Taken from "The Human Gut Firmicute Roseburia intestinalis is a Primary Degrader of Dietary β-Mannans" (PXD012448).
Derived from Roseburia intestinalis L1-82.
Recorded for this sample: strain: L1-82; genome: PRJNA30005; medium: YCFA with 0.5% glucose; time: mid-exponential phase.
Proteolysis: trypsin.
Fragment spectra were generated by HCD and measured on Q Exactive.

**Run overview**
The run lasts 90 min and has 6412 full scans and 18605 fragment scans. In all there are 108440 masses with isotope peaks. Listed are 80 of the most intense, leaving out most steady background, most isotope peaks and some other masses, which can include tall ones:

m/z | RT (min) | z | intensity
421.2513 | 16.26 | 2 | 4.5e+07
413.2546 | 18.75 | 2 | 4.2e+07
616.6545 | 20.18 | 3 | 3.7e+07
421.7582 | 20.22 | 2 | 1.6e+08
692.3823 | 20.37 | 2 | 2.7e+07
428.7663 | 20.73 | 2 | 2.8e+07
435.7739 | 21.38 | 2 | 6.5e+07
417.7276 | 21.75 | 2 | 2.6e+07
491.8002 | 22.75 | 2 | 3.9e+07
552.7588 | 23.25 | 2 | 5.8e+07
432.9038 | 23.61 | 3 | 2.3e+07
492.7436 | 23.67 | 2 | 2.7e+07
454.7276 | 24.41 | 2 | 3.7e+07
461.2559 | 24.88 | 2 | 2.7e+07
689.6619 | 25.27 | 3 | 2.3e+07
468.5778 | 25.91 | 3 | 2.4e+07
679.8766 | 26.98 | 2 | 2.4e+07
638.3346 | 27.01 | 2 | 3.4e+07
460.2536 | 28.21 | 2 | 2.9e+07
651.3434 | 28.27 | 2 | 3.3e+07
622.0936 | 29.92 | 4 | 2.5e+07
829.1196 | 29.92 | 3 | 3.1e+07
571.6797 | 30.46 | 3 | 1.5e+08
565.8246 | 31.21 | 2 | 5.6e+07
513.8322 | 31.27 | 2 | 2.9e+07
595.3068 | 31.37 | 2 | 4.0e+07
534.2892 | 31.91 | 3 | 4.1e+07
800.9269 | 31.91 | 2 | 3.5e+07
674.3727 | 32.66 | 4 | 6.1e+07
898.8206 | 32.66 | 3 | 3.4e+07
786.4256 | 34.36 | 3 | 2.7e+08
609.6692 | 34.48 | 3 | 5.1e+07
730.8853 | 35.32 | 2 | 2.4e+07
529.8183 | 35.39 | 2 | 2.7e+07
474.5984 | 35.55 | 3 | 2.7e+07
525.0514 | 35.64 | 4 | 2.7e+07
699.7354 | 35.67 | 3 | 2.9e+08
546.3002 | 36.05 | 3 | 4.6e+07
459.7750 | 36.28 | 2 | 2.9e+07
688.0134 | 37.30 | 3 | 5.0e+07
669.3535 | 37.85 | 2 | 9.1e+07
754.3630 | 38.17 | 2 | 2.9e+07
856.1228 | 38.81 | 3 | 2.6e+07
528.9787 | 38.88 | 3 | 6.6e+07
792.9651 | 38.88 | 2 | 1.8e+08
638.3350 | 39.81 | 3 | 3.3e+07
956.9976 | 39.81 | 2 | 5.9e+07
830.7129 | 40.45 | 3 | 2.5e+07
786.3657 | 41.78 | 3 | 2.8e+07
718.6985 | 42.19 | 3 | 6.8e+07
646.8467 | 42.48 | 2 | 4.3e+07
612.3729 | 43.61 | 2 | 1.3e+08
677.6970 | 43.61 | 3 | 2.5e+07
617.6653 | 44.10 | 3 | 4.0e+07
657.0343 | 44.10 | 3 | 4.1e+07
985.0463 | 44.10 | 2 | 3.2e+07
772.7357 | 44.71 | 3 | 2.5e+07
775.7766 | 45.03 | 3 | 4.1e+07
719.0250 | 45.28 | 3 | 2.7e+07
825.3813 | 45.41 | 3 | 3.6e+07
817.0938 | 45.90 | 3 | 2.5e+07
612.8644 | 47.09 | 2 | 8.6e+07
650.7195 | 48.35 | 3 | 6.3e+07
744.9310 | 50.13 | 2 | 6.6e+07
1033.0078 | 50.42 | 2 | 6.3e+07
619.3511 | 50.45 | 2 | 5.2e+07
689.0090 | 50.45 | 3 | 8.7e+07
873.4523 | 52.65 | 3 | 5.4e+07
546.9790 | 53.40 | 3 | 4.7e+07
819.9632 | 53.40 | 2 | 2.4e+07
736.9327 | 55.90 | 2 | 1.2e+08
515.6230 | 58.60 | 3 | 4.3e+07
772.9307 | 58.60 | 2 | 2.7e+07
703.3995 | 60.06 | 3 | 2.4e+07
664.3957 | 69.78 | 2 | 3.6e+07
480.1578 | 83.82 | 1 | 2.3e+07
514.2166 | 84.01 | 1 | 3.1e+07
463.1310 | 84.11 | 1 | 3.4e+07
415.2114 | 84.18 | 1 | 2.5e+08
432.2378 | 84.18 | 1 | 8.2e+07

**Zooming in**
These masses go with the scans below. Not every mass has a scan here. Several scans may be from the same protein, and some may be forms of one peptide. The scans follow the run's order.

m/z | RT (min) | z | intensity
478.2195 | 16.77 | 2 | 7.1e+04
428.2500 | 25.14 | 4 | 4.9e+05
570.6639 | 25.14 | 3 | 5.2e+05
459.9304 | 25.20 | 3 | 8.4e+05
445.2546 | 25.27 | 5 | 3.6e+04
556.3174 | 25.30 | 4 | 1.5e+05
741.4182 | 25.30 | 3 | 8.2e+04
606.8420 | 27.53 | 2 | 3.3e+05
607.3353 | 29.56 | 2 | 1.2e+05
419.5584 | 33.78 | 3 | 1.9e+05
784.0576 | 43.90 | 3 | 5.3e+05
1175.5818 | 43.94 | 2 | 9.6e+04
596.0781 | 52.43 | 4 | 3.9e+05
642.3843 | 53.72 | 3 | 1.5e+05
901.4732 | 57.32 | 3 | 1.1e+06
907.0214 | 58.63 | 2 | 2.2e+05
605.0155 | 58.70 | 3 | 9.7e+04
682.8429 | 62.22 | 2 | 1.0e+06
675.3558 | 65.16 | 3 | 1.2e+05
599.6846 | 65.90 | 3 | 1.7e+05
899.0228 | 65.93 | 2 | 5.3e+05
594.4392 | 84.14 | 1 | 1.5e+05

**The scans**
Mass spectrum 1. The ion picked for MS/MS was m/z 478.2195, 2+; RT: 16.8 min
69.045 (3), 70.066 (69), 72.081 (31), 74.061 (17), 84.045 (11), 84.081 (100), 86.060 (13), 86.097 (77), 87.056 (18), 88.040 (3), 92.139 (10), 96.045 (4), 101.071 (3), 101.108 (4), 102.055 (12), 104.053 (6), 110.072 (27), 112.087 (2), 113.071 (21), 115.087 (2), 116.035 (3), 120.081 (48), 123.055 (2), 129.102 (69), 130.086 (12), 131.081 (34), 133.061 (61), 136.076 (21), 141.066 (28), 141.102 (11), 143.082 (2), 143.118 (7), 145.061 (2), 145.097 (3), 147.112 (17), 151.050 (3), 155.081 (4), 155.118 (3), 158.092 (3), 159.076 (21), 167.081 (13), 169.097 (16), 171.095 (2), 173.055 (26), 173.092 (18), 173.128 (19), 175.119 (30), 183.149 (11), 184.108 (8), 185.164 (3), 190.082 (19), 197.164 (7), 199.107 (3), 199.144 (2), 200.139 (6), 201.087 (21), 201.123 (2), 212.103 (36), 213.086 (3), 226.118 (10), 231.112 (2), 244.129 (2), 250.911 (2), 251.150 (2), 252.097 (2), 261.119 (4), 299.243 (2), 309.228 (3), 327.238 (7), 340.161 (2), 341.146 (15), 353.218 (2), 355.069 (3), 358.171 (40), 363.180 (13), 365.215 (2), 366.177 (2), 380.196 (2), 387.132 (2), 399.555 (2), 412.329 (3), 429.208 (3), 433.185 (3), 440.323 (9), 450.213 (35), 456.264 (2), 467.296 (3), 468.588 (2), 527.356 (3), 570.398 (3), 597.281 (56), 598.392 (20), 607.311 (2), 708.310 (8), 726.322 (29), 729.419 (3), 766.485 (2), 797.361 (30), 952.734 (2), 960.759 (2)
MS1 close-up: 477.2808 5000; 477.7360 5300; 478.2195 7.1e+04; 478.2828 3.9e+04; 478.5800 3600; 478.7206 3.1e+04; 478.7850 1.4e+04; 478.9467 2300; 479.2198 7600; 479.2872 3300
Peaks accounted for: 175.119 [y1 +R], 363.180 [y3 +GM], 450.213 [y4 +S], 597.281 [y5 +F], 726.322 [y6 +E], 797.361 [y7 +A], 159.076 [b2 +GT], 158.092 [y1-NH3], 433.185 [y4-NH3], 708.310 [y6-H2O], 141.066 [b2-H2O], 212.103 [b3-H2O], 341.146 [b4-H2O], 131.081 [a2], 74.061 [T immonium], 84.045 [E-H2O immonium], 102.055 [E immonium], 104.053 [M immonium], 112.087 [R-NH3 immonium], 120.081 [F immonium]
ID: GTAEFSGMR, 99%
Protein: Dihydroorotate dehydrogenase B (NAD(+)), electron transfer subunit (pyrK, C7G706)

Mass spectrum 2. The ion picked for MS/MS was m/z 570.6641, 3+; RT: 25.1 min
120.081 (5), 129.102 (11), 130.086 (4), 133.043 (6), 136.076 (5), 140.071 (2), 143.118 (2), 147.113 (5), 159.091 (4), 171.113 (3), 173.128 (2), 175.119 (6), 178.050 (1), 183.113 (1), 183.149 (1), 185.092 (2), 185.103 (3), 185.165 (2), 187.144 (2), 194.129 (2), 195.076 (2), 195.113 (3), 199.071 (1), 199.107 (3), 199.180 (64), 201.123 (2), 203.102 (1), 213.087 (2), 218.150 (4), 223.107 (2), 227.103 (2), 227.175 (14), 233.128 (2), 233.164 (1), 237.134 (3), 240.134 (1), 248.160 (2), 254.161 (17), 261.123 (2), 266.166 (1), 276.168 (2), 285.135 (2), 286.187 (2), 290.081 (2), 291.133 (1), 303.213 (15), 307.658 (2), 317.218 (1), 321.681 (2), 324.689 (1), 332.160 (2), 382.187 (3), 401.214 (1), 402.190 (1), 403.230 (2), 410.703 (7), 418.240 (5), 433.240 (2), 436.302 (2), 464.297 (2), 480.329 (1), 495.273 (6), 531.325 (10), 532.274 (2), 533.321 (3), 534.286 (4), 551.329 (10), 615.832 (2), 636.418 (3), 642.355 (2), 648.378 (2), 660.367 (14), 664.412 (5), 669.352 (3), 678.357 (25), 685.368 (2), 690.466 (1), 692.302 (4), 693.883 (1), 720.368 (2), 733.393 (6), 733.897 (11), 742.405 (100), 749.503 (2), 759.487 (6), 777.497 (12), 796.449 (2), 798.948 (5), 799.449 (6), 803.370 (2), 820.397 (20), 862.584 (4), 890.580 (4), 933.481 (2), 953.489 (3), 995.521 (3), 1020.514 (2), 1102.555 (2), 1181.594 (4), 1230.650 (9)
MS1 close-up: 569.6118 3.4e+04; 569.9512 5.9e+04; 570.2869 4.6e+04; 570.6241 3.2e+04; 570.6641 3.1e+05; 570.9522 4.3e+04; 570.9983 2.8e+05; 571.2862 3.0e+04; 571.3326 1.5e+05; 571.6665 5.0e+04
Peaks accounted for: 147.113 [y1 +K], 303.213 [y2 +R], 418.240 [y3 +D], 531.325 [y4 +I], 266.166 [y4 2+], 660.367 [y5 +E], 820.397 [y6 +C[Carbamidomethyl]], 410.703 [y6 2+], 933.481 [y7 +I], 1020.514 [y8 +S], 1230.650 [y10 +PI], 615.832 [y10 2+], 693.883 [y11 2+ +R], 742.405 [y12 2+ +P], 495.273 [y12 3+], 798.948 [y13 2+ +L], 227.175 [b2 +LL], 480.329 [b4 +PR], 690.466 [b6 +PI], 777.497 [b7 +S], 890.580 [b8 +I], 129.102 [y1-H2O], 130.086 [y1-NH3], 286.187 [y2-NH3], 401.214 [y3-NH3], 642.355 [y5-H2O], 321.681 [y5-H2O 2+], 803.370 [y6-NH3], 402.190 [y6-NH3 2+], 685.368 [y11-NH3 2+], 733.393 [y12-H2O 2+], 733.897 [y12-NH3 2+], 759.487 [b7-H2O], 199.180 [a2], 749.503 [a7], 862.584 [a8], 173.128 [internal-IS-CO], 183.113 [internal-IS-H2O], 201.123 [internal-IS], 254.161 [internal-PR], 290.081 [internal-C[Carbamidomethyl]E], 464.297 [internal-LPRP], 551.329 [internal-PRPIS], 664.412 [internal-PRPISI], 133.043 [C(cam) immonium], 799.449 [y13 2+ isotope]
ID: LLPRPISIC[Carbamidomethyl]EIDRK, 99%
Protein: Dihydroorotate dehydrogenase B (NAD(+)), electron transfer subunit (pyrK, C7G706)

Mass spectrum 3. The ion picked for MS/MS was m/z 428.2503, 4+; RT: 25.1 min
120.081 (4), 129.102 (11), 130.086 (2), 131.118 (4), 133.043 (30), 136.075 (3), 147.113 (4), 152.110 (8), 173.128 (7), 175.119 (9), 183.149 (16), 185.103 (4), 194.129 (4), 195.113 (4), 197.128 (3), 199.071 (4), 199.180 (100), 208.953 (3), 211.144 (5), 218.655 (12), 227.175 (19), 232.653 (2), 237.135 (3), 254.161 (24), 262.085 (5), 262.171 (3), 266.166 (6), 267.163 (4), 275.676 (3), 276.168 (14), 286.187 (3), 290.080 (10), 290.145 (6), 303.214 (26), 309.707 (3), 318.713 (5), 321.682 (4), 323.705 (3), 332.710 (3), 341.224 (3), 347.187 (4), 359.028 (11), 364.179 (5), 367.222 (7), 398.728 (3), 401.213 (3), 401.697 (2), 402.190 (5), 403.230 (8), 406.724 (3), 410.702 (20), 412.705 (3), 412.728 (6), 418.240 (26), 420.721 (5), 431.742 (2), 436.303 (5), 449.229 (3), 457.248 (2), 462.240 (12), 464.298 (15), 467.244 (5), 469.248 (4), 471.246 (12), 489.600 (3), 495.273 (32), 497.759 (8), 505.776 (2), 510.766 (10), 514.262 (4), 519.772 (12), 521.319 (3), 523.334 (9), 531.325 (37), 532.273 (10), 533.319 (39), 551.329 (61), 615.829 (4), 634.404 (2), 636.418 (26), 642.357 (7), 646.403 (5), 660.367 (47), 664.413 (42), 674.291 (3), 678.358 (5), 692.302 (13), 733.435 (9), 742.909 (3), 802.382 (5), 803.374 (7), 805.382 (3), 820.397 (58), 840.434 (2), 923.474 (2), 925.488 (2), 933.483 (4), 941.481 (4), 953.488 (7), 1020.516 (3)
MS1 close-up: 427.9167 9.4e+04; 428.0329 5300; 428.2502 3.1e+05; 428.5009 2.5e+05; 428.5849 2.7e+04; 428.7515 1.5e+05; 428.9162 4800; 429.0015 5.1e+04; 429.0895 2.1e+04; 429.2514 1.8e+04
The same neutral mass as scan 2, at another charge and at about the same time. Recurring here: that scan's y4 2+, y5, y6, y6 2+, y7, y8, y10 2+ and y12 3+.
Peaks accounted for: 147.113 [y1 +K], 303.214 [y2 +R], 152.110 [y2 2+], 418.240 [y3 +D], 531.325 [y4 +I], 266.166 [y4 2+], 660.367 [y5 +E], 820.397 [y6 +C[Carbamidomethyl]], 410.702 [y6 2+], 933.483 [y7 +I], 467.244 [y7 2+], 1020.516 [y8 +S], 510.766 [y8 2+], 615.829 [y10 2+ +PI], 495.273 [y12 3+ +PR], 227.175 [b2 +LL], 129.102 [y1-H2O], 130.086 [y1-NH3], 286.187 [y2-NH3], 401.213 [y3-NH3], 642.357 [y5-H2O], 321.682 [y5-H2O 2+], 802.382 [y6-H2O], 803.374 [y6-NH3], 401.697 [y6-H2O 2+], 402.190 [y6-NH3 2+], 199.180 [a2], 183.149 [internal-LP-CO], 211.144 [internal-LP], 254.161 [internal-PR], 262.085 [internal-C[Carbamidomethyl]E-CO], 290.080 [internal-C[Carbamidomethyl]E], 464.298 [internal-LPRP], 514.262 [internal-EIDR], 551.329 [internal-PRPIS], 664.413 [internal-PRPISI], 133.043 [C(cam) immonium]
ID: LLPRPISIC[Carbamidomethyl]EIDRK, 99%
Protein: Dihydroorotate dehydrogenase B (NAD(+)), electron transfer subunit (pyrK, C7G706)

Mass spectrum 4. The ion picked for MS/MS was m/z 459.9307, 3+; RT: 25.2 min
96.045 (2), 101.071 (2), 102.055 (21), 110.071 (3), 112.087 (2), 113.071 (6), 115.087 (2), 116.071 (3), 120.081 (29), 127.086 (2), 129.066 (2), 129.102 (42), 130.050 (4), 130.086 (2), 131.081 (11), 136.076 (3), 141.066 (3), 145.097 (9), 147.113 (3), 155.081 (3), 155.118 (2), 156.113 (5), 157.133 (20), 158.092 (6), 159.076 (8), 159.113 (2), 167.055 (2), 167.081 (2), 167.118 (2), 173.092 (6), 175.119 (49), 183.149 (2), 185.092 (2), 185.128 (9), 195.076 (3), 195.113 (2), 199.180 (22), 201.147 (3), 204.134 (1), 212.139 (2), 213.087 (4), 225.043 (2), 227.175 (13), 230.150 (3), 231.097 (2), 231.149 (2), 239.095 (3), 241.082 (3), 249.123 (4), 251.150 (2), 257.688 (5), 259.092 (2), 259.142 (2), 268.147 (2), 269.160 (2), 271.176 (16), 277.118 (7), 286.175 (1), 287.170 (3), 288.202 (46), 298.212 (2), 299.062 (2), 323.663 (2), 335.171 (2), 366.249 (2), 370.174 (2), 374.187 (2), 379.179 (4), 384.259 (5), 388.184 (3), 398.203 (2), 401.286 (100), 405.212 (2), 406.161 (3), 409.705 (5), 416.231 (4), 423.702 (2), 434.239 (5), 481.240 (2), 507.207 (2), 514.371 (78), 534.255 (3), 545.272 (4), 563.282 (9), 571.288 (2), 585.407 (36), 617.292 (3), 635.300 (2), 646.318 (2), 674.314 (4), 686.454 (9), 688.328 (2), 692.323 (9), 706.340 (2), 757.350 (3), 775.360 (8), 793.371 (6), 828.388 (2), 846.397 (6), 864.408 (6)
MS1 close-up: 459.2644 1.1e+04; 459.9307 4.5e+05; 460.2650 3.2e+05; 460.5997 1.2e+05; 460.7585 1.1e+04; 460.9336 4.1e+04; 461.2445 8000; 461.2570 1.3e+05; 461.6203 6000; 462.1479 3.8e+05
Peaks accounted for: 175.119 [y1 +R], 288.202 [y2 +I], 401.286 [y3 +I], 201.147 [y3 2+], 514.371 [y4 +I], 257.688 [y4 2+], 585.407 [y5 +A], 686.454 [y6 +T], 159.076 [b2 +GT], 287.170 [b3 +K], 434.239 [b4 +F], 563.282 [b5 +E], 692.323 [b6 +E], 793.371 [b7 +T], 864.408 [b8 +A], 158.092 [y1-NH3], 271.176 [y2-NH3], 384.259 [y3-NH3], 141.066 [b2-H2O], 269.160 [b3-H2O], 416.231 [b4-H2O], 545.272 [b5-H2O], 674.314 [b6-H2O], 775.360 [b7-H2O], 388.184 [b7-H2O 2+], 846.397 [b8-H2O], 423.702 [b8-H2O 2+], 131.081 [a2], 145.097 [internal-TA-CO], 155.081 [internal-TA-H2O], 157.133 [internal-AI-CO], 173.092 [internal-TA], 185.128 [internal-AI], 199.180 [internal-II-CO], 212.139 [internal-TK-H2O], 213.087 [internal-ET-H2O], 227.175 [internal-II], 230.150 [internal-TK], 231.097 [internal-ET], 241.082 [internal-EE-H2O], 249.123 [internal-FE-CO], 259.092 [internal-EE], 277.118 [internal-FE], 286.175 [internal-TAI], 298.212 [internal-AII], 405.212 [internal-KFE], 406.161 [internal-FEE], 507.207 [internal-FEET], 534.255 [internal-KFEE], 102.055 [E immonium], 112.087 [R-NH3 immonium], 120.081 [F immonium]
ID: GTKFEETAIIIR, 99%
Protein: Dihydroorotate dehydrogenase B (NAD(+)), electron transfer subunit (pyrK, C7G706)

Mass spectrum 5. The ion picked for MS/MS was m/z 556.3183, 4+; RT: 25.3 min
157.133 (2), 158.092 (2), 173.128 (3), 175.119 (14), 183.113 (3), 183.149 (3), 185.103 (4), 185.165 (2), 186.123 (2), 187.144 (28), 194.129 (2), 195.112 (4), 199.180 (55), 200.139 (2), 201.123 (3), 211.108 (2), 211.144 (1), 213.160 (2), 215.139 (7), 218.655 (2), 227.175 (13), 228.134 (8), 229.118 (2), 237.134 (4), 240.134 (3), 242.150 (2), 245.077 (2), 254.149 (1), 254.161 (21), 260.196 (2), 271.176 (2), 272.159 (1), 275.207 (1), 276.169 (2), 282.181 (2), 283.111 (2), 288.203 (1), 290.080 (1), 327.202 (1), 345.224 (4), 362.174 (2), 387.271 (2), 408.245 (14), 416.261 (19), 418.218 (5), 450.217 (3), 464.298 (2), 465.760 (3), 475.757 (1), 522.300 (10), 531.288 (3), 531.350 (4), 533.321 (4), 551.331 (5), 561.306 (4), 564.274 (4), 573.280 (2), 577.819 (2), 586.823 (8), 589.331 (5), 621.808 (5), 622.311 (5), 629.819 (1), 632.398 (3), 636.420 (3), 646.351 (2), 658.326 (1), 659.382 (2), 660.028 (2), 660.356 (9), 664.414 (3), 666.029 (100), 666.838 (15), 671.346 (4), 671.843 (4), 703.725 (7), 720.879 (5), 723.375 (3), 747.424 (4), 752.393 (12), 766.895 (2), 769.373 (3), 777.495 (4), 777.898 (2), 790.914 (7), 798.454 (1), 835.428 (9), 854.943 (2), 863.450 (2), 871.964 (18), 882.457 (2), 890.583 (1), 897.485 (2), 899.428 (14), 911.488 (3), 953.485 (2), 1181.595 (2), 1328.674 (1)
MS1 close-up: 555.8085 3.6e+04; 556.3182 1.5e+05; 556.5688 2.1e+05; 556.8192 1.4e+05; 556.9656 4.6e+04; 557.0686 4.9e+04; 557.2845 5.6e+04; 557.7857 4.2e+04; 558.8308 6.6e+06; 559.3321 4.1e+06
Relative to scan 3, this peptide measures about 512.27 Da heavier. Recurring here: that scan's b2. Shifted by that mass, divided by the ion's charge: scan 3's y1 to 659.382 (y6 here), y2 2+ to 408.245 (y7 2+ here), y4 2+ to 522.300 (y9 2+ here), y6 2+ to 666.838 (y11 2+ here), y7 2+ to 723.375 (y12 2+ here).
Peaks accounted for: 175.119 [y1 +R], 288.203 [y2 +I], 416.261 [y4 +GA], 531.288 [y5 +D], 659.382 [y6 +K], 408.245 [y7 2+ +R], 465.760 [y8 2+ +D], 522.300 [y9 2+ +I], 586.823 [y10 2+ +E], 666.838 [y11 2+ +C[Carbamidomethyl]], 723.375 [y12 2+ +I], 766.895 [y13 2+ +S], 871.964 [y15 2+ +PI], 666.029 [y17 3+ +PR], 703.725 [y18 3+ +L], 227.175 [b2 +LL], 777.495 [b7], 890.583 [b8 +I], 158.092 [y1-NH3], 271.176 [y2-NH3], 798.454 [y7-NH3], 577.819 [y10-H2O 2+], 658.326 [y11-NH3 2+], 863.450 [y15-NH3 2+], 199.180 [a2], 173.128 [internal-IS-CO], 183.113 [internal-IS-H2O], 183.149 [internal-LP-CO], 201.123 [internal-IS], 211.144 [internal-LP], 229.118 [internal-ID], 242.150 [internal-GAI], 254.161 [internal-PR], 290.080 [internal-C[Carbamidomethyl]E], 464.298 [internal-LPRP], 551.331 [internal-PRPIS], 664.414 [internal-PRPISI]
ID: LLPRPISIC[Carbamidomethyl]EIDRKDGAIR, 99%
Protein: Dihydroorotate dehydrogenase B (NAD(+)), electron transfer subunit (pyrK, C7G706)
Probable second peptide in the scan: TIM[Oxidation]YSDVIR, 2+, precursor 557.29. Ions: 215.139 [b2], 362.174 [b3], 387.271 [y3], 589.331 [y5], 752.393 [y6], 899.428 [y7]

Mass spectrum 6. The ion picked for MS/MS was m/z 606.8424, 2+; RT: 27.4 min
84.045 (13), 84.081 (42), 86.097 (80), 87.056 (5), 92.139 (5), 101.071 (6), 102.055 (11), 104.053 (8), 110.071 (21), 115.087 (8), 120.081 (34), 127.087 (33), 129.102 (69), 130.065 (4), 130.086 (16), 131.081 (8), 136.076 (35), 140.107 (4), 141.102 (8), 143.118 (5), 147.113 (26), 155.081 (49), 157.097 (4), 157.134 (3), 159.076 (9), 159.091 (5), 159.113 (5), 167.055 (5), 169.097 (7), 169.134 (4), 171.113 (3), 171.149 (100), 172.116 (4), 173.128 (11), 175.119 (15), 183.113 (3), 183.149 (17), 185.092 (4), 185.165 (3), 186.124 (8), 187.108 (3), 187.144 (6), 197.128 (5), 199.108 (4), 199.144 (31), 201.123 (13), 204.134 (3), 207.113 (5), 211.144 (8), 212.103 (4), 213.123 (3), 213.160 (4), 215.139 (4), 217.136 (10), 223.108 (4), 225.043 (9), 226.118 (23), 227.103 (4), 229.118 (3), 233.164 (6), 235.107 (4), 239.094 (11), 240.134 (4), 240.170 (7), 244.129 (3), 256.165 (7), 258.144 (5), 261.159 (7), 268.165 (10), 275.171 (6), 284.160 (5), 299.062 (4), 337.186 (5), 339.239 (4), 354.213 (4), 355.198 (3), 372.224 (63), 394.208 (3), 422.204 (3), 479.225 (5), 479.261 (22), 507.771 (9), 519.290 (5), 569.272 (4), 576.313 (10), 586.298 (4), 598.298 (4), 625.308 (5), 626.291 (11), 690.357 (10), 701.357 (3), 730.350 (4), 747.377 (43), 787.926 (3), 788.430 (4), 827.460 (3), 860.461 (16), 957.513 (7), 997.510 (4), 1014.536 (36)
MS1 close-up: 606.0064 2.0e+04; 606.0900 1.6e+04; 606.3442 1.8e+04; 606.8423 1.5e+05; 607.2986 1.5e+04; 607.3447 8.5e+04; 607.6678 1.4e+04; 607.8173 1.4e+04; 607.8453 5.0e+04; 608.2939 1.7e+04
Peaks accounted for: 147.113 [y1 +K], 275.171 [y2 +Q], 372.224 [y3 +P], 519.290 [y4 +F], 576.313 [y5 +G], 690.357 [y6 +N], 747.377 [y7 +G], 860.461 [y8 +L], 957.513 [y9 +P], 479.261 [y9 2+], 1014.536 [y10 +G], 507.771 [y10 2+], 199.144 [b2 +VV], 256.165 [b3 +G], 129.102 [y1-H2O], 130.086 [y1-NH3], 258.144 [y2-NH3], 354.213 [y3-H2O], 355.198 [y3-NH3], 730.350 [y7-NH3], 997.510 [y10-NH3], 171.149 [a2], 127.087 [internal-GP-CO], 143.118 [internal-LG-CO], 155.081 [internal-GP], 157.097 [internal-VG], 171.113 [internal-LG], 183.149 [internal-PL-CO], 211.144 [internal-PL], 226.118 [internal-PQ], 268.165 [internal-GPL], 586.298 [internal-PLGNGF], 84.045 [Q-NH3 immonium], 84.081 [K-NH3 immonium], 86.097 [L/I immonium], 87.056 [N immonium], 101.071 [Q immonium], 120.081 [F immonium]
ID: VVGPLGNGFPQK, 99%
Protein: Dihydroorotate dehydrogenase B (NAD(+)), electron transfer subunit (pyrK, C7G706)

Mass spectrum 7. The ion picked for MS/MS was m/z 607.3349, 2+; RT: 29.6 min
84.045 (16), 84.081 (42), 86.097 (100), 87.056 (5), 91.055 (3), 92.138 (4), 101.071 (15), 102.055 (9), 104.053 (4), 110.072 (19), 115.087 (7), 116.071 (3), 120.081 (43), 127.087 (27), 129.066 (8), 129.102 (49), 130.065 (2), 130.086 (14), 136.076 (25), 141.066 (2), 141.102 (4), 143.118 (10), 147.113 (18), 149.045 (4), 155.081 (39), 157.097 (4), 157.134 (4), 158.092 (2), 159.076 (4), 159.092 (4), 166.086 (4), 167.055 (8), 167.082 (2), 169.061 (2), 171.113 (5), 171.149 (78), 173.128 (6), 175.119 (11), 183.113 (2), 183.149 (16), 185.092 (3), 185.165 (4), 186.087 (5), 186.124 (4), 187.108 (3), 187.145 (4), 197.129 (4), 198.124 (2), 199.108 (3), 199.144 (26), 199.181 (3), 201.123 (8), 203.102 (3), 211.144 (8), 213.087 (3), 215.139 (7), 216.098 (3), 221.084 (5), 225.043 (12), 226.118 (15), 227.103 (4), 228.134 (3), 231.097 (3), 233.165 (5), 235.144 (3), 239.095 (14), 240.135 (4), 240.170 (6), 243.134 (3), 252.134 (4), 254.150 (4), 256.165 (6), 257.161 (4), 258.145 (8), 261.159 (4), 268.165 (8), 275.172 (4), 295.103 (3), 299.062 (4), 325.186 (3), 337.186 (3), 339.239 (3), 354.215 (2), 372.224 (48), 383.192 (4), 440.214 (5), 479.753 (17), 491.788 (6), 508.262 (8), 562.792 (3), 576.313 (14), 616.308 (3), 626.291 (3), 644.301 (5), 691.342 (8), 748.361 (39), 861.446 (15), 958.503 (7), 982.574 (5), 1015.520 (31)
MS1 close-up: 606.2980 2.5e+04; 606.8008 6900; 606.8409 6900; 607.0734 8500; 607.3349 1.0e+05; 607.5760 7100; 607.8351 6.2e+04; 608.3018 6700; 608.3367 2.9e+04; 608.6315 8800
Relative to scan 6, the neutral mass is about 0.98 Da heavier. Shared peaks include scan 6's b2, b3, y1, y2, y3 and y5. Shifted by that mass, divided by the ion's charge: that scan's y6 to 691.342, y7 to 748.361, y8 to 861.446, y9 to 958.503, y9 2+ to 479.753.
Peaks accounted for: 147.113 [y1 +K], 275.172 [y2 +Q], 372.224 [y3 +P], 576.313 [y5 +GF], 691.342 [y6 +N[Deamidated]], 748.361 [y7 +G], 861.446 [y8 +L], 958.503 [y9 +P], 479.753 [y9 2+], 1015.520 [y10 +G], 508.262 [y10 2+], 199.144 [b2 +VV], 256.165 [b3 +G], 129.102 [y1-H2O], 130.086 [y1-NH3], 257.161 [y2-H2O], 258.145 [y2-NH3], 354.215 [y3-H2O], 171.149 [a2], 127.087 [internal-GP-CO], 143.118 [internal-LG-CO], 155.081 [internal-GP], 157.097 [internal-VG], 171.113 [internal-LG], 183.149 [internal-PL-CO], 198.124 [internal-PQ-CO], 211.144 [internal-PL], 226.118 [internal-PQ], 254.150 [internal-VGP], 268.165 [internal-GPL], 325.186 [internal-GPLG], 383.192 [internal-PLGN[Deamidated]], 440.214 [internal-PLGN[Deamidated]G], 84.045 [Q-NH3 immonium], 84.081 [K-NH3 immonium], 86.097 [L/I immonium], 101.071 [Q immonium], 120.081 [F immonium]
ID: VVGPLGN[Deamidated]GFPQK, 99%
Protein: Dihydroorotate dehydrogenase B (NAD(+)), electron transfer subunit (pyrK, C7G706)

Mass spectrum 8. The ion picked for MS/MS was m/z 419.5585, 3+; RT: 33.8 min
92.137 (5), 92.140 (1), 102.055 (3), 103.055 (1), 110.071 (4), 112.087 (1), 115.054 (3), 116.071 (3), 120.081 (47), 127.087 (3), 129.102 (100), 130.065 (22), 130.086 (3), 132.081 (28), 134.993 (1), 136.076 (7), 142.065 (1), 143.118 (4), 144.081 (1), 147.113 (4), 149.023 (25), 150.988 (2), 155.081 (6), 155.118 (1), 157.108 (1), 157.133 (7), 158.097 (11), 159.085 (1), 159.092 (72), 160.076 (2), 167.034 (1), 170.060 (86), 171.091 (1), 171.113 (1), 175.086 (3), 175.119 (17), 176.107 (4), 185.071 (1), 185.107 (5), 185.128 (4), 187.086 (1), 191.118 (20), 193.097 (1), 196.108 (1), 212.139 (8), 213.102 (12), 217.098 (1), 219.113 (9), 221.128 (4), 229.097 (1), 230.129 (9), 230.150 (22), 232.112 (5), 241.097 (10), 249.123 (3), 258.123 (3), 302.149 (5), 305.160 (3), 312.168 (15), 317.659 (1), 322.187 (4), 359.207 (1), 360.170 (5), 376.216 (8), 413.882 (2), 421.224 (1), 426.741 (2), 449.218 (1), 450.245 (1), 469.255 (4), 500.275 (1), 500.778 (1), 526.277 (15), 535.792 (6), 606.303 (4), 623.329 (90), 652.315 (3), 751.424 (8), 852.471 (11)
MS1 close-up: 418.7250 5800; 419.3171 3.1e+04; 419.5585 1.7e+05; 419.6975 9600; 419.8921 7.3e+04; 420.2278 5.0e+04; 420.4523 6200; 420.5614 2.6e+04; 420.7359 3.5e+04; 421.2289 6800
Peaks accounted for: 175.119 [y1 +R], 322.187 [y2 +F], 469.255 [y3 +F], 526.277 [y4 +G], 623.329 [y5 +P], 312.168 [y5 2+], 751.424 [y6 +K], 376.216 [y6 2+], 852.471 [y7 +T], 426.741 [y7 2+], 500.275 [y8 2+ +F], 535.792 [y9 2+ +A], 258.123 [b2 +WA], 157.108 [y1-H2O], 305.160 [y2-NH3], 606.303 [y5-NH3], 230.129 [a2], 413.882 [precursor-NH3 3+], 127.087 [internal-PG-CO], 155.081 [internal-PG], 191.118 [internal-AF-CO], 212.139 [internal-TK-H2O], 219.113 [internal-AF], 221.128 [internal-FT-CO], 230.150 [internal-TK], 249.123 [internal-FT], 302.149 [internal-PGF], 449.218 [internal-PGFF], 112.087 [R-NH3 immonium], 120.081 [F immonium], 159.092 [W immonium], 500.778 [y8 2+ isotope]
ID: WAFTKPGFFR, 99%
Protein: Putative esterase (ROSINTL182_06388, C7G912)

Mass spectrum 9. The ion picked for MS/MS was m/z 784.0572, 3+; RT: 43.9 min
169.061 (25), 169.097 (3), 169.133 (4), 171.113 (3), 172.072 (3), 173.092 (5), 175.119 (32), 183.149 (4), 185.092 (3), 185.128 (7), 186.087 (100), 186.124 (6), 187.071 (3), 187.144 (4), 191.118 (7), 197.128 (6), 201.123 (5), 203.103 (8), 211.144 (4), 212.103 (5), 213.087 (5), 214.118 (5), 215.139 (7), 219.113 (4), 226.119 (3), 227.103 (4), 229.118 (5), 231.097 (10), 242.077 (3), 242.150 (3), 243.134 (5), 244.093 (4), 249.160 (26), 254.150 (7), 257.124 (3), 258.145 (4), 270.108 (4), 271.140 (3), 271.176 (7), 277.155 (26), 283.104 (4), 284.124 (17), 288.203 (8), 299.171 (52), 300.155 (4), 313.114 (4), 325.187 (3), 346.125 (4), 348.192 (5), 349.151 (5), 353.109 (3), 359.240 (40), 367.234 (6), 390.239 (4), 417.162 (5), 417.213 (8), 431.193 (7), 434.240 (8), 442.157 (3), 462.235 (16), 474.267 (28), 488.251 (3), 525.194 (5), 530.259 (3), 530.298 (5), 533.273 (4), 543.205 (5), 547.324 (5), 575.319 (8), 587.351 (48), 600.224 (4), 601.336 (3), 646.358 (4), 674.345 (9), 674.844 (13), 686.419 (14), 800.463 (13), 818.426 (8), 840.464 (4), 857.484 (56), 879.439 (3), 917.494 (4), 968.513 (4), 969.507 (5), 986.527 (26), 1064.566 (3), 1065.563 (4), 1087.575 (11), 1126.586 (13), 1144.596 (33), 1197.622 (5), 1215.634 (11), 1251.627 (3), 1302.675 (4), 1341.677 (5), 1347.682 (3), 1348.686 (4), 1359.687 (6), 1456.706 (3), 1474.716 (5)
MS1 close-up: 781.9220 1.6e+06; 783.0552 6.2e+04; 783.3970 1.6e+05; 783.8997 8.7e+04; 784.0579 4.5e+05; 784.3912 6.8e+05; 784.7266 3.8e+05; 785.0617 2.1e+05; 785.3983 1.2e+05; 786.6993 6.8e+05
Peaks accounted for: 175.119 [y1 +R], 288.203 [y2 +I], 359.240 [y3 +A], 474.267 [y4 +D], 587.351 [y5 +L], 686.419 [y6 +V], 800.463 [y7 +N], 857.484 [y8 +G], 986.527 [y9 +E], 1087.575 [y10 +T], 1144.596 [y11 +G], 1215.634 [y12 +A], 1302.675 [y13 +S], 1359.687 [y14 +G], 1474.716 [y15 +D], 186.087 [b2 +GQ], 299.171 [b3 +I], 462.235 [b4 +Y], 575.319 [b5 +I], 646.358 [b6 +A], 840.464 [y8-NH3], 968.513 [y9-H2O], 969.507 [y9-NH3], 1126.586 [y11-H2O], 1197.622 [y12-H2O], 1341.677 [y14-H2O], 1456.706 [y15-H2O], 169.061 [b2-NH3], 271.176 [a3], 434.240 [a4], 547.324 [a5], 172.072 [internal-GN], 173.092 [internal-AT], 185.128 [internal-IA], 186.124 [internal-NV-CO], 187.071 [internal-EG], 201.123 [internal-LD-CO], 203.103 [internal-TE-CO], 213.087 [internal-TE-H2O], 214.118 [internal-NV], 229.118 [internal-LD], 231.097 [internal-TE], 242.150 [internal-QI], 249.160 [internal-IY-CO], 271.140 [internal-GNV], 277.155 [internal-IY], 300.155 [internal-LDA], 346.125 [internal-TED], 348.192 [internal-YIA], 390.239 [internal-IYI], 417.162 [internal-ATED]
ID: GQIYIATEDGSAGTEGNVLDAIR, 99%
Protein: Dihydroorotate dehydrogenase B (NAD(+)), electron transfer subunit (pyrK, C7G706)

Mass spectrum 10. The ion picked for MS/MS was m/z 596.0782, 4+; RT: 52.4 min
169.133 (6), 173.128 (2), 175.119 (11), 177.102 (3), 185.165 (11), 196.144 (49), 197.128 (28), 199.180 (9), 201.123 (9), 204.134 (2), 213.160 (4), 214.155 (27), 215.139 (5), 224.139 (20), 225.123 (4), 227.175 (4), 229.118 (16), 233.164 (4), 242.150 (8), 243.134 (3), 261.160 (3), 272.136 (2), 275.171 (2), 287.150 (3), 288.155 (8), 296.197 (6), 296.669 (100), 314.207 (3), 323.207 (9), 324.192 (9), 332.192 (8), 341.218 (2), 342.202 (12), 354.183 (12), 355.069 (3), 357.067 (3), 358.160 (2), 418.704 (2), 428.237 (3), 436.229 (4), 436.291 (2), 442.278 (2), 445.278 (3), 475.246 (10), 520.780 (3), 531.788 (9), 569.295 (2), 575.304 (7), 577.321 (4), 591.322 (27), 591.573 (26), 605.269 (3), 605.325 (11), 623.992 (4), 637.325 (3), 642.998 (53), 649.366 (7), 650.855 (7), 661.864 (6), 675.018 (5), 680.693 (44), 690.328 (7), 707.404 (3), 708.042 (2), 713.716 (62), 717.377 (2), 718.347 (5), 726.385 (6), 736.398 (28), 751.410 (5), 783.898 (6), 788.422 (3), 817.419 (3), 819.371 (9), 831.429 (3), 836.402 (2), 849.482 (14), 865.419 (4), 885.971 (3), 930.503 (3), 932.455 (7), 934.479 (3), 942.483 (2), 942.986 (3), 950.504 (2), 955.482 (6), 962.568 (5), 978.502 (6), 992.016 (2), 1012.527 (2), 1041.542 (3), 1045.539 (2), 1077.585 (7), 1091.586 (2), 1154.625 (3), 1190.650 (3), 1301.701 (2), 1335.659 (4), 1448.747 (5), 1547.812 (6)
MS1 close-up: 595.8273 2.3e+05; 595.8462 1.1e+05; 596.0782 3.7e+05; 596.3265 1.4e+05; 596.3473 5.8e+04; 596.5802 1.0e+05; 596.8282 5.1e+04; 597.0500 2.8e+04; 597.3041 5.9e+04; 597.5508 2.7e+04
Peaks accounted for: 175.119 [y1 +R], 296.669 [y4 2+ +FRN], 354.183 [y5 2+ +D], 836.402 [y6 +E], 418.704 [y6 2+], 475.246 [y7 2+ +L], 531.788 [y8 2+ +L], 605.325 [y9 2+ +F], 661.864 [y10 2+ +L], 726.385 [y11 2+ +E], 783.898 [y12 2+ +D], 623.992 [y14 3+ +FR], 642.998 [y15 3+ +G], 680.693 [y16 3+ +L], 713.716 [y17 3+ +V], 751.410 [y18 3+ +I], 242.150 [b2 +QI], 341.218 [b3 +V], 272.136 [y2-NH3], 428.237 [y3-NH3], 575.304 [y4-NH3], 288.155 [y4-NH3 2+], 690.328 [y5-NH3], 819.371 [y6-NH3], 932.455 [y7-NH3], 1045.539 [y8-NH3], 717.377 [y11-H2O 2+], 955.482 [y15-NH3 2+], 224.139 [b2-H2O], 225.123 [b2-NH3], 323.207 [b3-H2O], 324.192 [b3-NH3], 436.291 [b4-H2O], 1041.542 [b9-NH3], 520.780 [b9-H2O 2+], 1154.625 [b10-NH3], 577.321 [b10-H2O 2+], 650.855 [b11-H2O 2+], 707.404 [b12-H2O 2+], 885.971 [b15-H2O 2+], 214.155 [a2], 591.322 [precursor-H2O 4+], 591.573 [precursor-NH3 4+], 185.165 [internal-IV-CO], 199.180 [internal-LL-CO], 213.160 [internal-IV], 215.139 [internal-EL-CO], 227.175 [internal-LL], 233.164 [internal-LF-CO], 243.134 [internal-EL], 261.160 [internal-LF], 358.160 [internal-DEL]
ID: QIVLGFRDELFLLEDFRNR via the M+1 peak, 99%
Protein: Dihydroorotate dehydrogenase B (NAD(+)), electron transfer subunit (pyrK, C7G706)

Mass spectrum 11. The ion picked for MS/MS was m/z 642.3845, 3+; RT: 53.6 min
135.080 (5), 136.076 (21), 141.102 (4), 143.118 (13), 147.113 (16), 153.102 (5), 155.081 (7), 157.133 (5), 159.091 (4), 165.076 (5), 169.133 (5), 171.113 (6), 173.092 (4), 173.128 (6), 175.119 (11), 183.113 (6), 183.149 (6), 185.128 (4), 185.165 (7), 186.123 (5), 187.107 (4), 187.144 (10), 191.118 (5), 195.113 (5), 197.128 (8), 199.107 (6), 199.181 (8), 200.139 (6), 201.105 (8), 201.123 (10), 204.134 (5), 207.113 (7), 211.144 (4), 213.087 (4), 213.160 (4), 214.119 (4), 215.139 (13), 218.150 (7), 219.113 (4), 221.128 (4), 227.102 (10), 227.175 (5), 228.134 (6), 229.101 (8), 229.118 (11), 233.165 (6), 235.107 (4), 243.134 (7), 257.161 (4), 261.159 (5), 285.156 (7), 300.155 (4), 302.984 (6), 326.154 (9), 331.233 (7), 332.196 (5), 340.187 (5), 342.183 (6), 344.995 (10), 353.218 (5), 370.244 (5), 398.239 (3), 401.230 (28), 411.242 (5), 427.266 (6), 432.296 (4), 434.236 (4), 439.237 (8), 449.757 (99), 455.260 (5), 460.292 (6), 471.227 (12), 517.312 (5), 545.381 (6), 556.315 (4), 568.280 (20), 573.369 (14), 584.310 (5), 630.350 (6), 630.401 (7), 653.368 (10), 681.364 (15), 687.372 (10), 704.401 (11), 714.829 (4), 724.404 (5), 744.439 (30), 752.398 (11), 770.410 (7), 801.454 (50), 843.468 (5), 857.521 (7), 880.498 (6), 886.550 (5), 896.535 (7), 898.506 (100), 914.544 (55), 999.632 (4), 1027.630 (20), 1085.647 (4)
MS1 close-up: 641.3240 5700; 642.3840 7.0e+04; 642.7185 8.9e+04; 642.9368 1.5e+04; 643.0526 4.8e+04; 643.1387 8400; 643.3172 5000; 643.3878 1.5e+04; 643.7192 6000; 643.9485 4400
Peaks accounted for: 147.113 [y1 +K], 218.150 [y2 +A], 331.233 [y3 +L], 704.401 [y6 +MLE], 801.454 [y7 +P], 401.230 [y7 2+], 898.506 [y8 +P], 449.757 [y8 2+], 200.139 [b2 +KA], 460.292 [b4 +FL], 630.401 [b6 +IG], 744.439 [b8 +GG], 857.521 [b9 +I], 914.544 [b10 +G], 1027.630 [b11 +I], 201.123 [y2-NH3], 687.372 [y6-NH3], 880.498 [y8-H2O], 183.113 [b2-NH3], 896.535 [b10-H2O], 432.296 [a4], 886.550 [a10], 999.632 [a11], 143.118 [internal-IG-CO], 157.133 [internal-LA-CO], 171.113 [internal-IG], 183.149 [internal-IP-CO], 185.128 [internal-LA], 191.118 [internal-AF-CO], 195.113 [internal-PP], 199.181 [internal-LI-CO], 201.105 [internal-PM-CO], 211.144 [internal-IP], 215.139 [internal-LE-CO], 219.113 [internal-AF], 227.175 [internal-LI], 228.134 [internal-IGG], 229.101 [internal-PM], 233.165 [internal-FL-CO], 243.134 [internal-LE], 261.159 [internal-FL], 285.156 [internal-IGGG], 326.154 [internal-PPM], 332.196 [internal-AFL], 342.183 [internal-PML], 439.237 [internal-IPPM], 471.227 [internal-PMLE], 568.280 [internal-PPMLE], 584.310 [internal-PMLEL], 681.364 [internal-PPMLEL]
ID: KAFLIGGGIGIPPMLELAK, 99%
Protein: Dihydroorotate dehydrogenase B (NAD(+)), electron transfer subunit (pyrK, C7G706)

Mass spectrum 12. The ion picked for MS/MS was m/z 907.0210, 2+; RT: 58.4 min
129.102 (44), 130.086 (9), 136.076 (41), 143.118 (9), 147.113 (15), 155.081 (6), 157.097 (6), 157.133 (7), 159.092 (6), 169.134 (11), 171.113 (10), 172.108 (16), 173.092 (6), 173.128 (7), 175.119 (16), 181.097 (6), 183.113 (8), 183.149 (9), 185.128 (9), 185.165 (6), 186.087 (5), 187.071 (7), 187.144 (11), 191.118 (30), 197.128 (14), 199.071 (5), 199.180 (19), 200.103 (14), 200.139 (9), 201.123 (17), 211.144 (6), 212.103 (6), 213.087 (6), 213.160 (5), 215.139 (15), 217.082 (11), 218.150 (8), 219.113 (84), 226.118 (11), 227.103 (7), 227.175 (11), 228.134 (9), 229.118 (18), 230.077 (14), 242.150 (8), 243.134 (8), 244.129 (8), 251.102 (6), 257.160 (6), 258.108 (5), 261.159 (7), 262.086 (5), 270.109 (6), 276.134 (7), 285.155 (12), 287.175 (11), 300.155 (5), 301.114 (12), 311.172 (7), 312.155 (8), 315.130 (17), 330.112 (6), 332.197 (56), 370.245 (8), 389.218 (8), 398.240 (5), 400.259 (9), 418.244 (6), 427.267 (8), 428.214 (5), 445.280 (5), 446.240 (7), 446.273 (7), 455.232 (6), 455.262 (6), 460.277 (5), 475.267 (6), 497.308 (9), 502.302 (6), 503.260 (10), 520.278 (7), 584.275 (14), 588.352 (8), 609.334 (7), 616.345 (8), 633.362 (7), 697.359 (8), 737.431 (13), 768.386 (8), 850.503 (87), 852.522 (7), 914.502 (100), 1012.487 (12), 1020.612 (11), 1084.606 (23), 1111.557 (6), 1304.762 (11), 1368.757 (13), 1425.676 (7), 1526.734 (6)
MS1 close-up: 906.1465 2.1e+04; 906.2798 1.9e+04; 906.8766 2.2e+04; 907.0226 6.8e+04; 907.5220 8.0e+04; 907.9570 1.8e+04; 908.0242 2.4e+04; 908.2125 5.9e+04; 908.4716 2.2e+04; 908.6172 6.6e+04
Peaks accounted for: 147.113 [y1 +K], 218.150 [y2 +A], 460.277 [y4 +EL], 914.502 [y8], 1084.606 [y10 +GI], 1368.757 [y14], 219.113 [b2 +AF], 332.197 [b3 +L], 445.280 [b4 +I], 502.302 [b5 +G], 616.345 [b7 +GG], 129.102 [y1-H2O], 130.086 [y1-NH3], 200.139 [y2-H2O], 201.123 [y2-NH3], 850.503 [y8-CH4SO], 1020.612 [y10-CH4SO], 1304.762 [y14-CH4SO], 427.267 [b4-H2O], 191.118 [a2], 588.352 [a7], 228.134 [internal-IGG], 285.155 [internal-IGGG], 455.232 [internal-IPPM[Oxidation]], 584.275 [internal-PPM[Oxidation]LE], 697.359 [internal-PPM[Oxidation]LEL]
ID: AFLIGGGIGIPPM[Oxidation]LELAK, 99%
Protein: Dihydroorotate dehydrogenase B (NAD(+)), electron transfer subunit (pyrK, C7G706)
Probable second peptide in the scan: M[Oxidation]NNATIIDTMVNDALTDAFNHYHM[Oxidation]MITAENVC[Carbamidomethyl]DKYGITR, 5+, precursor 908.02. Ions: 175.119 [y1], 262.086 [b2], 446.273 [y4], 609.334 [y5], 737.431 [y6], 1012.487 [y8], 1111.557 [y9], 1425.676 [y12], 1526.734 [y13]

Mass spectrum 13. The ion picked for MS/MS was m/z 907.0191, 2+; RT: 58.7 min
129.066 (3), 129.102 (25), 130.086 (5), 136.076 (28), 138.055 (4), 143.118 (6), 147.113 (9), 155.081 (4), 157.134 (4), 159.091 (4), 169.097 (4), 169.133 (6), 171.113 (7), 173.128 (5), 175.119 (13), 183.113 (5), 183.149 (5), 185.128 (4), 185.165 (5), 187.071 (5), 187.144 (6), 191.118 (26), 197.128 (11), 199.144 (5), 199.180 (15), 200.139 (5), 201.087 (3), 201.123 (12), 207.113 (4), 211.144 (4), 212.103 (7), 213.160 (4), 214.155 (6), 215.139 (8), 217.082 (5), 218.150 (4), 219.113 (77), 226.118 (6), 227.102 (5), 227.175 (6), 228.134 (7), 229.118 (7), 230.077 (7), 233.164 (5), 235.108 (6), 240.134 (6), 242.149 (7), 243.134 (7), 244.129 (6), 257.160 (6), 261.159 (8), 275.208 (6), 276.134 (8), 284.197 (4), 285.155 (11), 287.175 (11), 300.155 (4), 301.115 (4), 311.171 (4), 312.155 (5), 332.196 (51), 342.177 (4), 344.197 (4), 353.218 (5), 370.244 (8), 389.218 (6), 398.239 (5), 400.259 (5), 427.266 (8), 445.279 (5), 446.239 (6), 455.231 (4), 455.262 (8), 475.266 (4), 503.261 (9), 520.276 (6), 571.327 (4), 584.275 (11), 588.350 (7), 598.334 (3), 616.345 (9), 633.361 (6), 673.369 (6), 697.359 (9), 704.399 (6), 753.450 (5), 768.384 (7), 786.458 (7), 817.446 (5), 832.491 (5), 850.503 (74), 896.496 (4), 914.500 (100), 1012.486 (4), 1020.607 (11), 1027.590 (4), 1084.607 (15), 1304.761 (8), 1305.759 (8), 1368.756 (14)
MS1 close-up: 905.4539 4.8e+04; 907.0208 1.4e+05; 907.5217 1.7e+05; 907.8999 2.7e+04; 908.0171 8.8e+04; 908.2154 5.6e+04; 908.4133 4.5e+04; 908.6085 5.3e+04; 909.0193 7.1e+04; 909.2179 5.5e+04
The same precursor as scan 12 and at about the same time. Recurring here: scan 12's b3, b4, b7, y1, y2, y8, y10 and y14.
Peaks accounted for: 147.113 [y1 +K], 218.150 [y2 +A], 817.446 [y7], 914.500 [y8 +P], 1027.590 [y9 +I], 1084.607 [y10 +G], 1368.756 [y14], 219.113 [b2 +AF], 332.196 [b3 +L], 445.279 [b4 +I], 616.345 [b7 +GGG], 129.102 [y1-H2O], 130.086 [y1-NH3], 200.139 [y2-H2O], 201.123 [y2-NH3], 753.450 [y7-CH4SO], 850.503 [y8-CH4SO], 896.496 [y8-H2O], 1020.607 [y10-CH4SO], 1304.761 [y14-CH4SO], 427.266 [b4-H2O], 598.334 [b7-H2O], 191.118 [a2], 588.350 [a7], 228.134 [internal-IGG], 284.197 [internal-LIG], 285.155 [internal-IGGG], 455.231 [internal-IPPM[Oxidation]], 584.275 [internal-PPM[Oxidation]LE], 697.359 [internal-PPM[Oxidation]LEL], 1305.759 [y14-CH4SO isotope]
ID: AFLIGGGIGIPPM[Oxidation]LELAK, 99%
Protein: Dihydroorotate dehydrogenase B (NAD(+)), electron transfer subunit (pyrK, C7G706)

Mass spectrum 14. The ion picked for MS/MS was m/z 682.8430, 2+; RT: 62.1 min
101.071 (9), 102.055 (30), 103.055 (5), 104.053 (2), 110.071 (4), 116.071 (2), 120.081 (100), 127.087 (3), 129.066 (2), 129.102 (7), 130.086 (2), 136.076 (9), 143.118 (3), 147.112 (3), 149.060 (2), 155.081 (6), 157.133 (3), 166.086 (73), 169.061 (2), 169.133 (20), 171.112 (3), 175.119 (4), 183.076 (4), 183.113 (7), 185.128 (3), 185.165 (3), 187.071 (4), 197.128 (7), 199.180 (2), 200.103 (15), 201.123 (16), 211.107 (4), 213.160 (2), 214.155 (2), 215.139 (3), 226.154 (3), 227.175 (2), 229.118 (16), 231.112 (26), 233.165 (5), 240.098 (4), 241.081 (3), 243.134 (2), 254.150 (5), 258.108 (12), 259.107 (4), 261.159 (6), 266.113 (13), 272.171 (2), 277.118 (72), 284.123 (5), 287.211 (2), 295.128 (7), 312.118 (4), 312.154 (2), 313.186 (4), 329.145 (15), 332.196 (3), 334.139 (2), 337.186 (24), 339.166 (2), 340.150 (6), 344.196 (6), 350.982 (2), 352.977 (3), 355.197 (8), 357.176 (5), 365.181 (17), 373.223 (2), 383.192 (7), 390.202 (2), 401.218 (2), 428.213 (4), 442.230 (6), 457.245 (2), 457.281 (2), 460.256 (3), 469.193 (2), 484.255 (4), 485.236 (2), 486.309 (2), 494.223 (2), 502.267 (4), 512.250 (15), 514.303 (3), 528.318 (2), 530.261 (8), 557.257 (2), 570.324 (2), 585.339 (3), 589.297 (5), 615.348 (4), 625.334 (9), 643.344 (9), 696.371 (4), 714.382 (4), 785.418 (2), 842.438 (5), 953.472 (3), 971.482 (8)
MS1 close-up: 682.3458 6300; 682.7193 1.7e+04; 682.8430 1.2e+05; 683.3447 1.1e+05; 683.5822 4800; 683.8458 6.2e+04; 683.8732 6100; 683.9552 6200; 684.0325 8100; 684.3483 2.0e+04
Peaks accounted for: 166.086 [y1 +F], 295.128 [y2 +E], 187.071 [b2 +EG], 284.123 [b3 +P], 383.192 [b4 +V], 530.261 [b5 +F], 643.344 [b6 +L], 714.382 [b7 +A], 842.438 [b8 +Q], 971.482 [b9 +E], 277.118 [y2-H2O], 169.061 [b2-H2O], 266.113 [b3-H2O], 365.181 [b4-H2O], 512.250 [b5-H2O], 625.334 [b6-H2O], 696.371 [b7-H2O], 953.472 [b9-H2O], 102.055 [a1], 355.197 [a4], 502.267 [a5], 615.348 [a6], 127.087 [internal-GP-CO], 155.081 [internal-GP], 157.133 [internal-LA-CO], 169.133 [internal-PV-CO], 185.128 [internal-LA], 197.128 [internal-PV], 200.103 [internal-AQ], 201.123 [internal-EV-CO], 211.107 [internal-EV-H2O], 229.118 [internal-EV], 233.165 [internal-FL-CO], 240.098 [internal-QE-H2O], 254.150 [internal-GPV], 258.108 [internal-QE], 261.159 [internal-FL], 313.186 [internal-LAQ], 329.145 [internal-AQE], 332.196 [internal-FLA], 339.166 [internal-QEV-H2O], 344.196 [internal-PVF], 357.176 [internal-QEV], 401.218 [internal-GPVF], 428.213 [internal-AQEV], 442.230 [internal-LAQE], 457.281 [internal-PVFL], 460.256 [internal-FLAQ], 528.318 [internal-PVFLA], 101.071 [Q immonium], 120.081 [F immonium]
ID: EGPVFLAQEVEF, 99%
Protein: Dihydroorotate dehydrogenase B (NAD(+)), electron transfer subunit (pyrK, C7G706)

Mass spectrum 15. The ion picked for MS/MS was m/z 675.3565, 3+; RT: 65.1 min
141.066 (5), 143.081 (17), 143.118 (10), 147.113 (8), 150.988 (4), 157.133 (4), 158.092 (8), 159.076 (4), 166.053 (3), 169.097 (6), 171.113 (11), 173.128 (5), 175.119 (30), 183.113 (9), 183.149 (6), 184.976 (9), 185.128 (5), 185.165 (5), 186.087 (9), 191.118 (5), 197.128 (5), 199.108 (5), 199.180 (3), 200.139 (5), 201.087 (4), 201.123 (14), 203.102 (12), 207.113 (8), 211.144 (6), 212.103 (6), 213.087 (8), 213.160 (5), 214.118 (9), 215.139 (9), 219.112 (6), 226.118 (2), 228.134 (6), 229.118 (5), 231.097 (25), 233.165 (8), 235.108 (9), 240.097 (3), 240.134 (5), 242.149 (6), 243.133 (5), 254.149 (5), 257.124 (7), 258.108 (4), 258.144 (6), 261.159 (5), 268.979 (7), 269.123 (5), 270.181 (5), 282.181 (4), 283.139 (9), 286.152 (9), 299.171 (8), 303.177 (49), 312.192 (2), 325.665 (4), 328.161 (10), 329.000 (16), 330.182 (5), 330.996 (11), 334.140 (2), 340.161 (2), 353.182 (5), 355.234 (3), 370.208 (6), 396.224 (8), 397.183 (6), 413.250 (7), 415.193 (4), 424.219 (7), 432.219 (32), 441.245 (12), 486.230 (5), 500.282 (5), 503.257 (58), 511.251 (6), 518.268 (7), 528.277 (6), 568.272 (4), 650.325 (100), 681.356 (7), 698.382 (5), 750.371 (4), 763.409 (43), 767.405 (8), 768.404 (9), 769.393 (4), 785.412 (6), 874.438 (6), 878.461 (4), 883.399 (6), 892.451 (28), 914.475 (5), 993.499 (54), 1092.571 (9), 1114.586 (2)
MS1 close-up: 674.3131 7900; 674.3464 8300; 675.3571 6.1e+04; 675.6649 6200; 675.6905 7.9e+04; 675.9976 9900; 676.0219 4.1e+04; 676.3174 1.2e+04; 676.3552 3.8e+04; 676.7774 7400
Peaks accounted for: 175.119 [y1 +R], 303.177 [y2 +Q], 432.219 [y3 +E], 503.257 [y4 +A], 650.325 [y5 +F], 325.665 [y5 2+], 763.409 [y6 +L], 892.451 [y7 +E], 993.499 [y8 +T], 1092.571 [y9 +V], 143.081 [b2 +AA], 214.118 [b3 +A], 328.161 [b4 +N], 441.245 [b5 +L], 528.277 [b6 +S], 698.382 [b8 +GL], 785.412 [b9 +S], 158.092 [y1-NH3], 286.152 [y2-NH3], 415.193 [y3-NH3], 486.230 [y4-NH3], 874.438 [y7-H2O], 424.219 [b5-NH3], 511.251 [b6-NH3], 568.272 [b7-NH3], 681.356 [b8-NH3], 767.405 [b9-H2O], 914.475 [b10-H2O], 1114.586 [b12-H2O], 413.250 [a5], 500.282 [a6], 143.118 [internal-GL-CO], 171.113 [internal-GL], 173.128 [internal-LS-CO], 183.113 [internal-LS-H2O], 186.087 [internal-AN], 191.118 [internal-FA-CO], 200.139 [internal-NL-CO], 201.087 [internal-AE], 201.123 [internal-LS], 203.102 [internal-TE-CO], 207.113 [internal-SF-CO], 213.087 [internal-TE-H2O], 215.139 [internal-EL-CO], 219.112 [internal-FA], 228.134 [internal-NL], 231.097 [internal-TE], 233.165 [internal-LF-CO], 235.108 [internal-SF], 240.097 [internal-EQ-H2O], 240.134 [internal-LSG-H2O], 243.133 [internal-EL], 257.124 [internal-AAN], 258.108 [internal-EQ], 258.144 [internal-LSG], 261.159 [internal-LF], 299.171 [internal-ANL], 370.208 [internal-AANL]
ID: AAANLSGLSFVTELFAEQR, 99%
Protein: Putative esterase (ROSINTL182_06388, C7G912)

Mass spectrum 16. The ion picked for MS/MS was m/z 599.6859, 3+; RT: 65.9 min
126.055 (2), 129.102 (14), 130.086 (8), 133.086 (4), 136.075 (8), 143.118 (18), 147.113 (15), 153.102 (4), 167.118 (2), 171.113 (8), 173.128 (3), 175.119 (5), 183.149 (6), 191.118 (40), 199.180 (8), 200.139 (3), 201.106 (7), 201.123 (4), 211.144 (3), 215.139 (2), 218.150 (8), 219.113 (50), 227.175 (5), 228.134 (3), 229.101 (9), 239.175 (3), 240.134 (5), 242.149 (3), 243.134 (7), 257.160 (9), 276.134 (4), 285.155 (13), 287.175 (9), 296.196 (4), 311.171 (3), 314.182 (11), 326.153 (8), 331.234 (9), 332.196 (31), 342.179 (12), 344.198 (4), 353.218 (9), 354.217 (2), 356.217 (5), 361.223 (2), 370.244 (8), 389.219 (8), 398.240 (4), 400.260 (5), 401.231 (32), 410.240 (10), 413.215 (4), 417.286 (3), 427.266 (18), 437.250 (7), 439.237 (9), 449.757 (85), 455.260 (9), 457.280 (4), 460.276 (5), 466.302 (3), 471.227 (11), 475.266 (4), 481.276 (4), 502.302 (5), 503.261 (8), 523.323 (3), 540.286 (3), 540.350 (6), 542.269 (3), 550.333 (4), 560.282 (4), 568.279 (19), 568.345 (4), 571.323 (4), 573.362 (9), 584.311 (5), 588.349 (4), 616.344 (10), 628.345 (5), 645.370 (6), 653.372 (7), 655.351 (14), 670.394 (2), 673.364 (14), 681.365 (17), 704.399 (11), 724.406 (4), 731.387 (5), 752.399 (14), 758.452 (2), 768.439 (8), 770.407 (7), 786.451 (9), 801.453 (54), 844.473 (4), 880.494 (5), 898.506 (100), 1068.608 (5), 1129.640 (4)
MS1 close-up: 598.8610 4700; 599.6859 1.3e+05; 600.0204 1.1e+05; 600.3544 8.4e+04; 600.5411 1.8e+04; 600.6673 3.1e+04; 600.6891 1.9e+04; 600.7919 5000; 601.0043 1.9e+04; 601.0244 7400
Compared with scan 13, the neutral mass is about 15.99 Da lighter. The peaks in common include scan 13's b2, b3, b7, y1 and y2. Moved by the same mass: that scan's y7 to 801.453, y8 to 898.506, y10 to 1068.608.
Peaks accounted for: 147.113 [y1 +K], 218.150 [y2 +A], 331.234 [y3 +L], 460.276 [y4 +E], 573.362 [y5 +L], 704.399 [y6 +M], 801.453 [y7 +P], 401.231 [y7 2+], 898.506 [y8 +P], 449.757 [y8 2+], 1068.608 [y10 +GI], 219.113 [b2 +AF], 332.196 [b3 +L], 502.302 [b5 +IG], 616.344 [b7 +GG], 786.451 [b9 +IG], 129.102 [y1-H2O], 130.086 [y1-NH3], 200.139 [y2-H2O], 201.123 [y2-NH3], 880.494 [y8-H2O], 314.182 [b3-H2O], 427.266 [b4-H2O], 768.439 [b9-H2O], 191.118 [a2], 588.349 [a7], 758.452 [a9], 143.118 [internal-IG-CO], 171.113 [internal-IG], 183.149 [internal-IP-CO], 199.180 [internal-LI-CO], 201.106 [internal-PM-CO], 211.144 [internal-IP], 215.139 [internal-LE-CO], 227.175 [internal-LI], 228.134 [internal-IGG], 229.101 [internal-PM], 243.134 [internal-LE], 285.155 [internal-IGGG], 326.153 [internal-PPM], 356.217 [internal-LEL], 439.237 [internal-IPPM], 471.227 [internal-PMLE], 568.279 [internal-PPMLE], 584.311 [internal-PMLEL], 655.351 [internal-PMLELA], 681.365 [internal-PPMLEL]
ID: AFLIGGGIGIPPMLELAK, 99%
Protein: Dihydroorotate dehydrogenase B (NAD(+)), electron transfer subunit (pyrK, C7G706)

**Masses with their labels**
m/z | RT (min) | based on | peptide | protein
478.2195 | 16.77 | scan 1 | GTAEFSGMR | pyrK
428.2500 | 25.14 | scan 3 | LLPRPISIC[Carbamidomethyl]EIDRK | pyrK
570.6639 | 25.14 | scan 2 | LLPRPISIC[Carbamidomethyl]EIDRK | pyrK
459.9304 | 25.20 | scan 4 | GTKFEETAIIIR | pyrK
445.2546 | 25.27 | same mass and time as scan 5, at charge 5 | LLPRPISIC[Carbamidomethyl]EIDRKDGAIR | pyrK
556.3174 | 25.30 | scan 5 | LLPRPISIC[Carbamidomethyl]EIDRKDGAIR | pyrK
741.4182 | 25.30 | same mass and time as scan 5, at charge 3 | LLPRPISIC[Carbamidomethyl]EIDRKDGAIR | pyrK
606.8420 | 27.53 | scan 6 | VVGPLGNGFPQK | pyrK
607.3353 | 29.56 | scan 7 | VVGPLGN[Deamidated]GFPQK | pyrK
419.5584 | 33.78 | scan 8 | WAFTKPGFFR | Putative esterase (C7G912)
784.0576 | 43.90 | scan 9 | GQIYIATEDGSAGTEGNVLDAIR | pyrK
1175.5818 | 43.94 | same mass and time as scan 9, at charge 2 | GQIYIATEDGSAGTEGNVLDAIR | pyrK
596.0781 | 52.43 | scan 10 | QIVLGFRDELFLLEDFRNR via the M+1 peak | pyrK
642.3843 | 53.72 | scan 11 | KAFLIGGGIGIPPMLELAK | pyrK
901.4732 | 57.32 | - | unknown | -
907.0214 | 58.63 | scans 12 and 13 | AFLIGGGIGIPPM[Oxidation]LELAK | pyrK
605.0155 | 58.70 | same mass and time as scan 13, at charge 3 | AFLIGGGIGIPPM[Oxidation]LELAK | pyrK
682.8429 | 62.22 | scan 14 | EGPVFLAQEVEF | pyrK
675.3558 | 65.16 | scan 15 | AAANLSGLSFVTELFAEQR | Putative esterase (C7G912)
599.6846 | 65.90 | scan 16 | AFLIGGGIGIPPMLELAK | pyrK
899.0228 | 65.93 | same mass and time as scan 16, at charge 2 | AFLIGGGIGIPPMLELAK | pyrK
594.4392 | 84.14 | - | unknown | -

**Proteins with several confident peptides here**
- Scans 1, 2, 3, 4, 5, 6, 7, 9, 10, 11, 12, 13, 14 and 16: 10 peptides of Dihydroorotate dehydrogenase B (NAD(+)), electron transfer subunit (pyrK, C7G706). These scans cover residues 5-16, 54-72, 81-89, 96-107, 110-128, 135-176 and 247-258 of its 258 residues.
- Scans 8 and 15: 2 peptides of Putative esterase (ROSINTL182_06388, C7G912). These scans cover residues 130-158 of its 261 residues.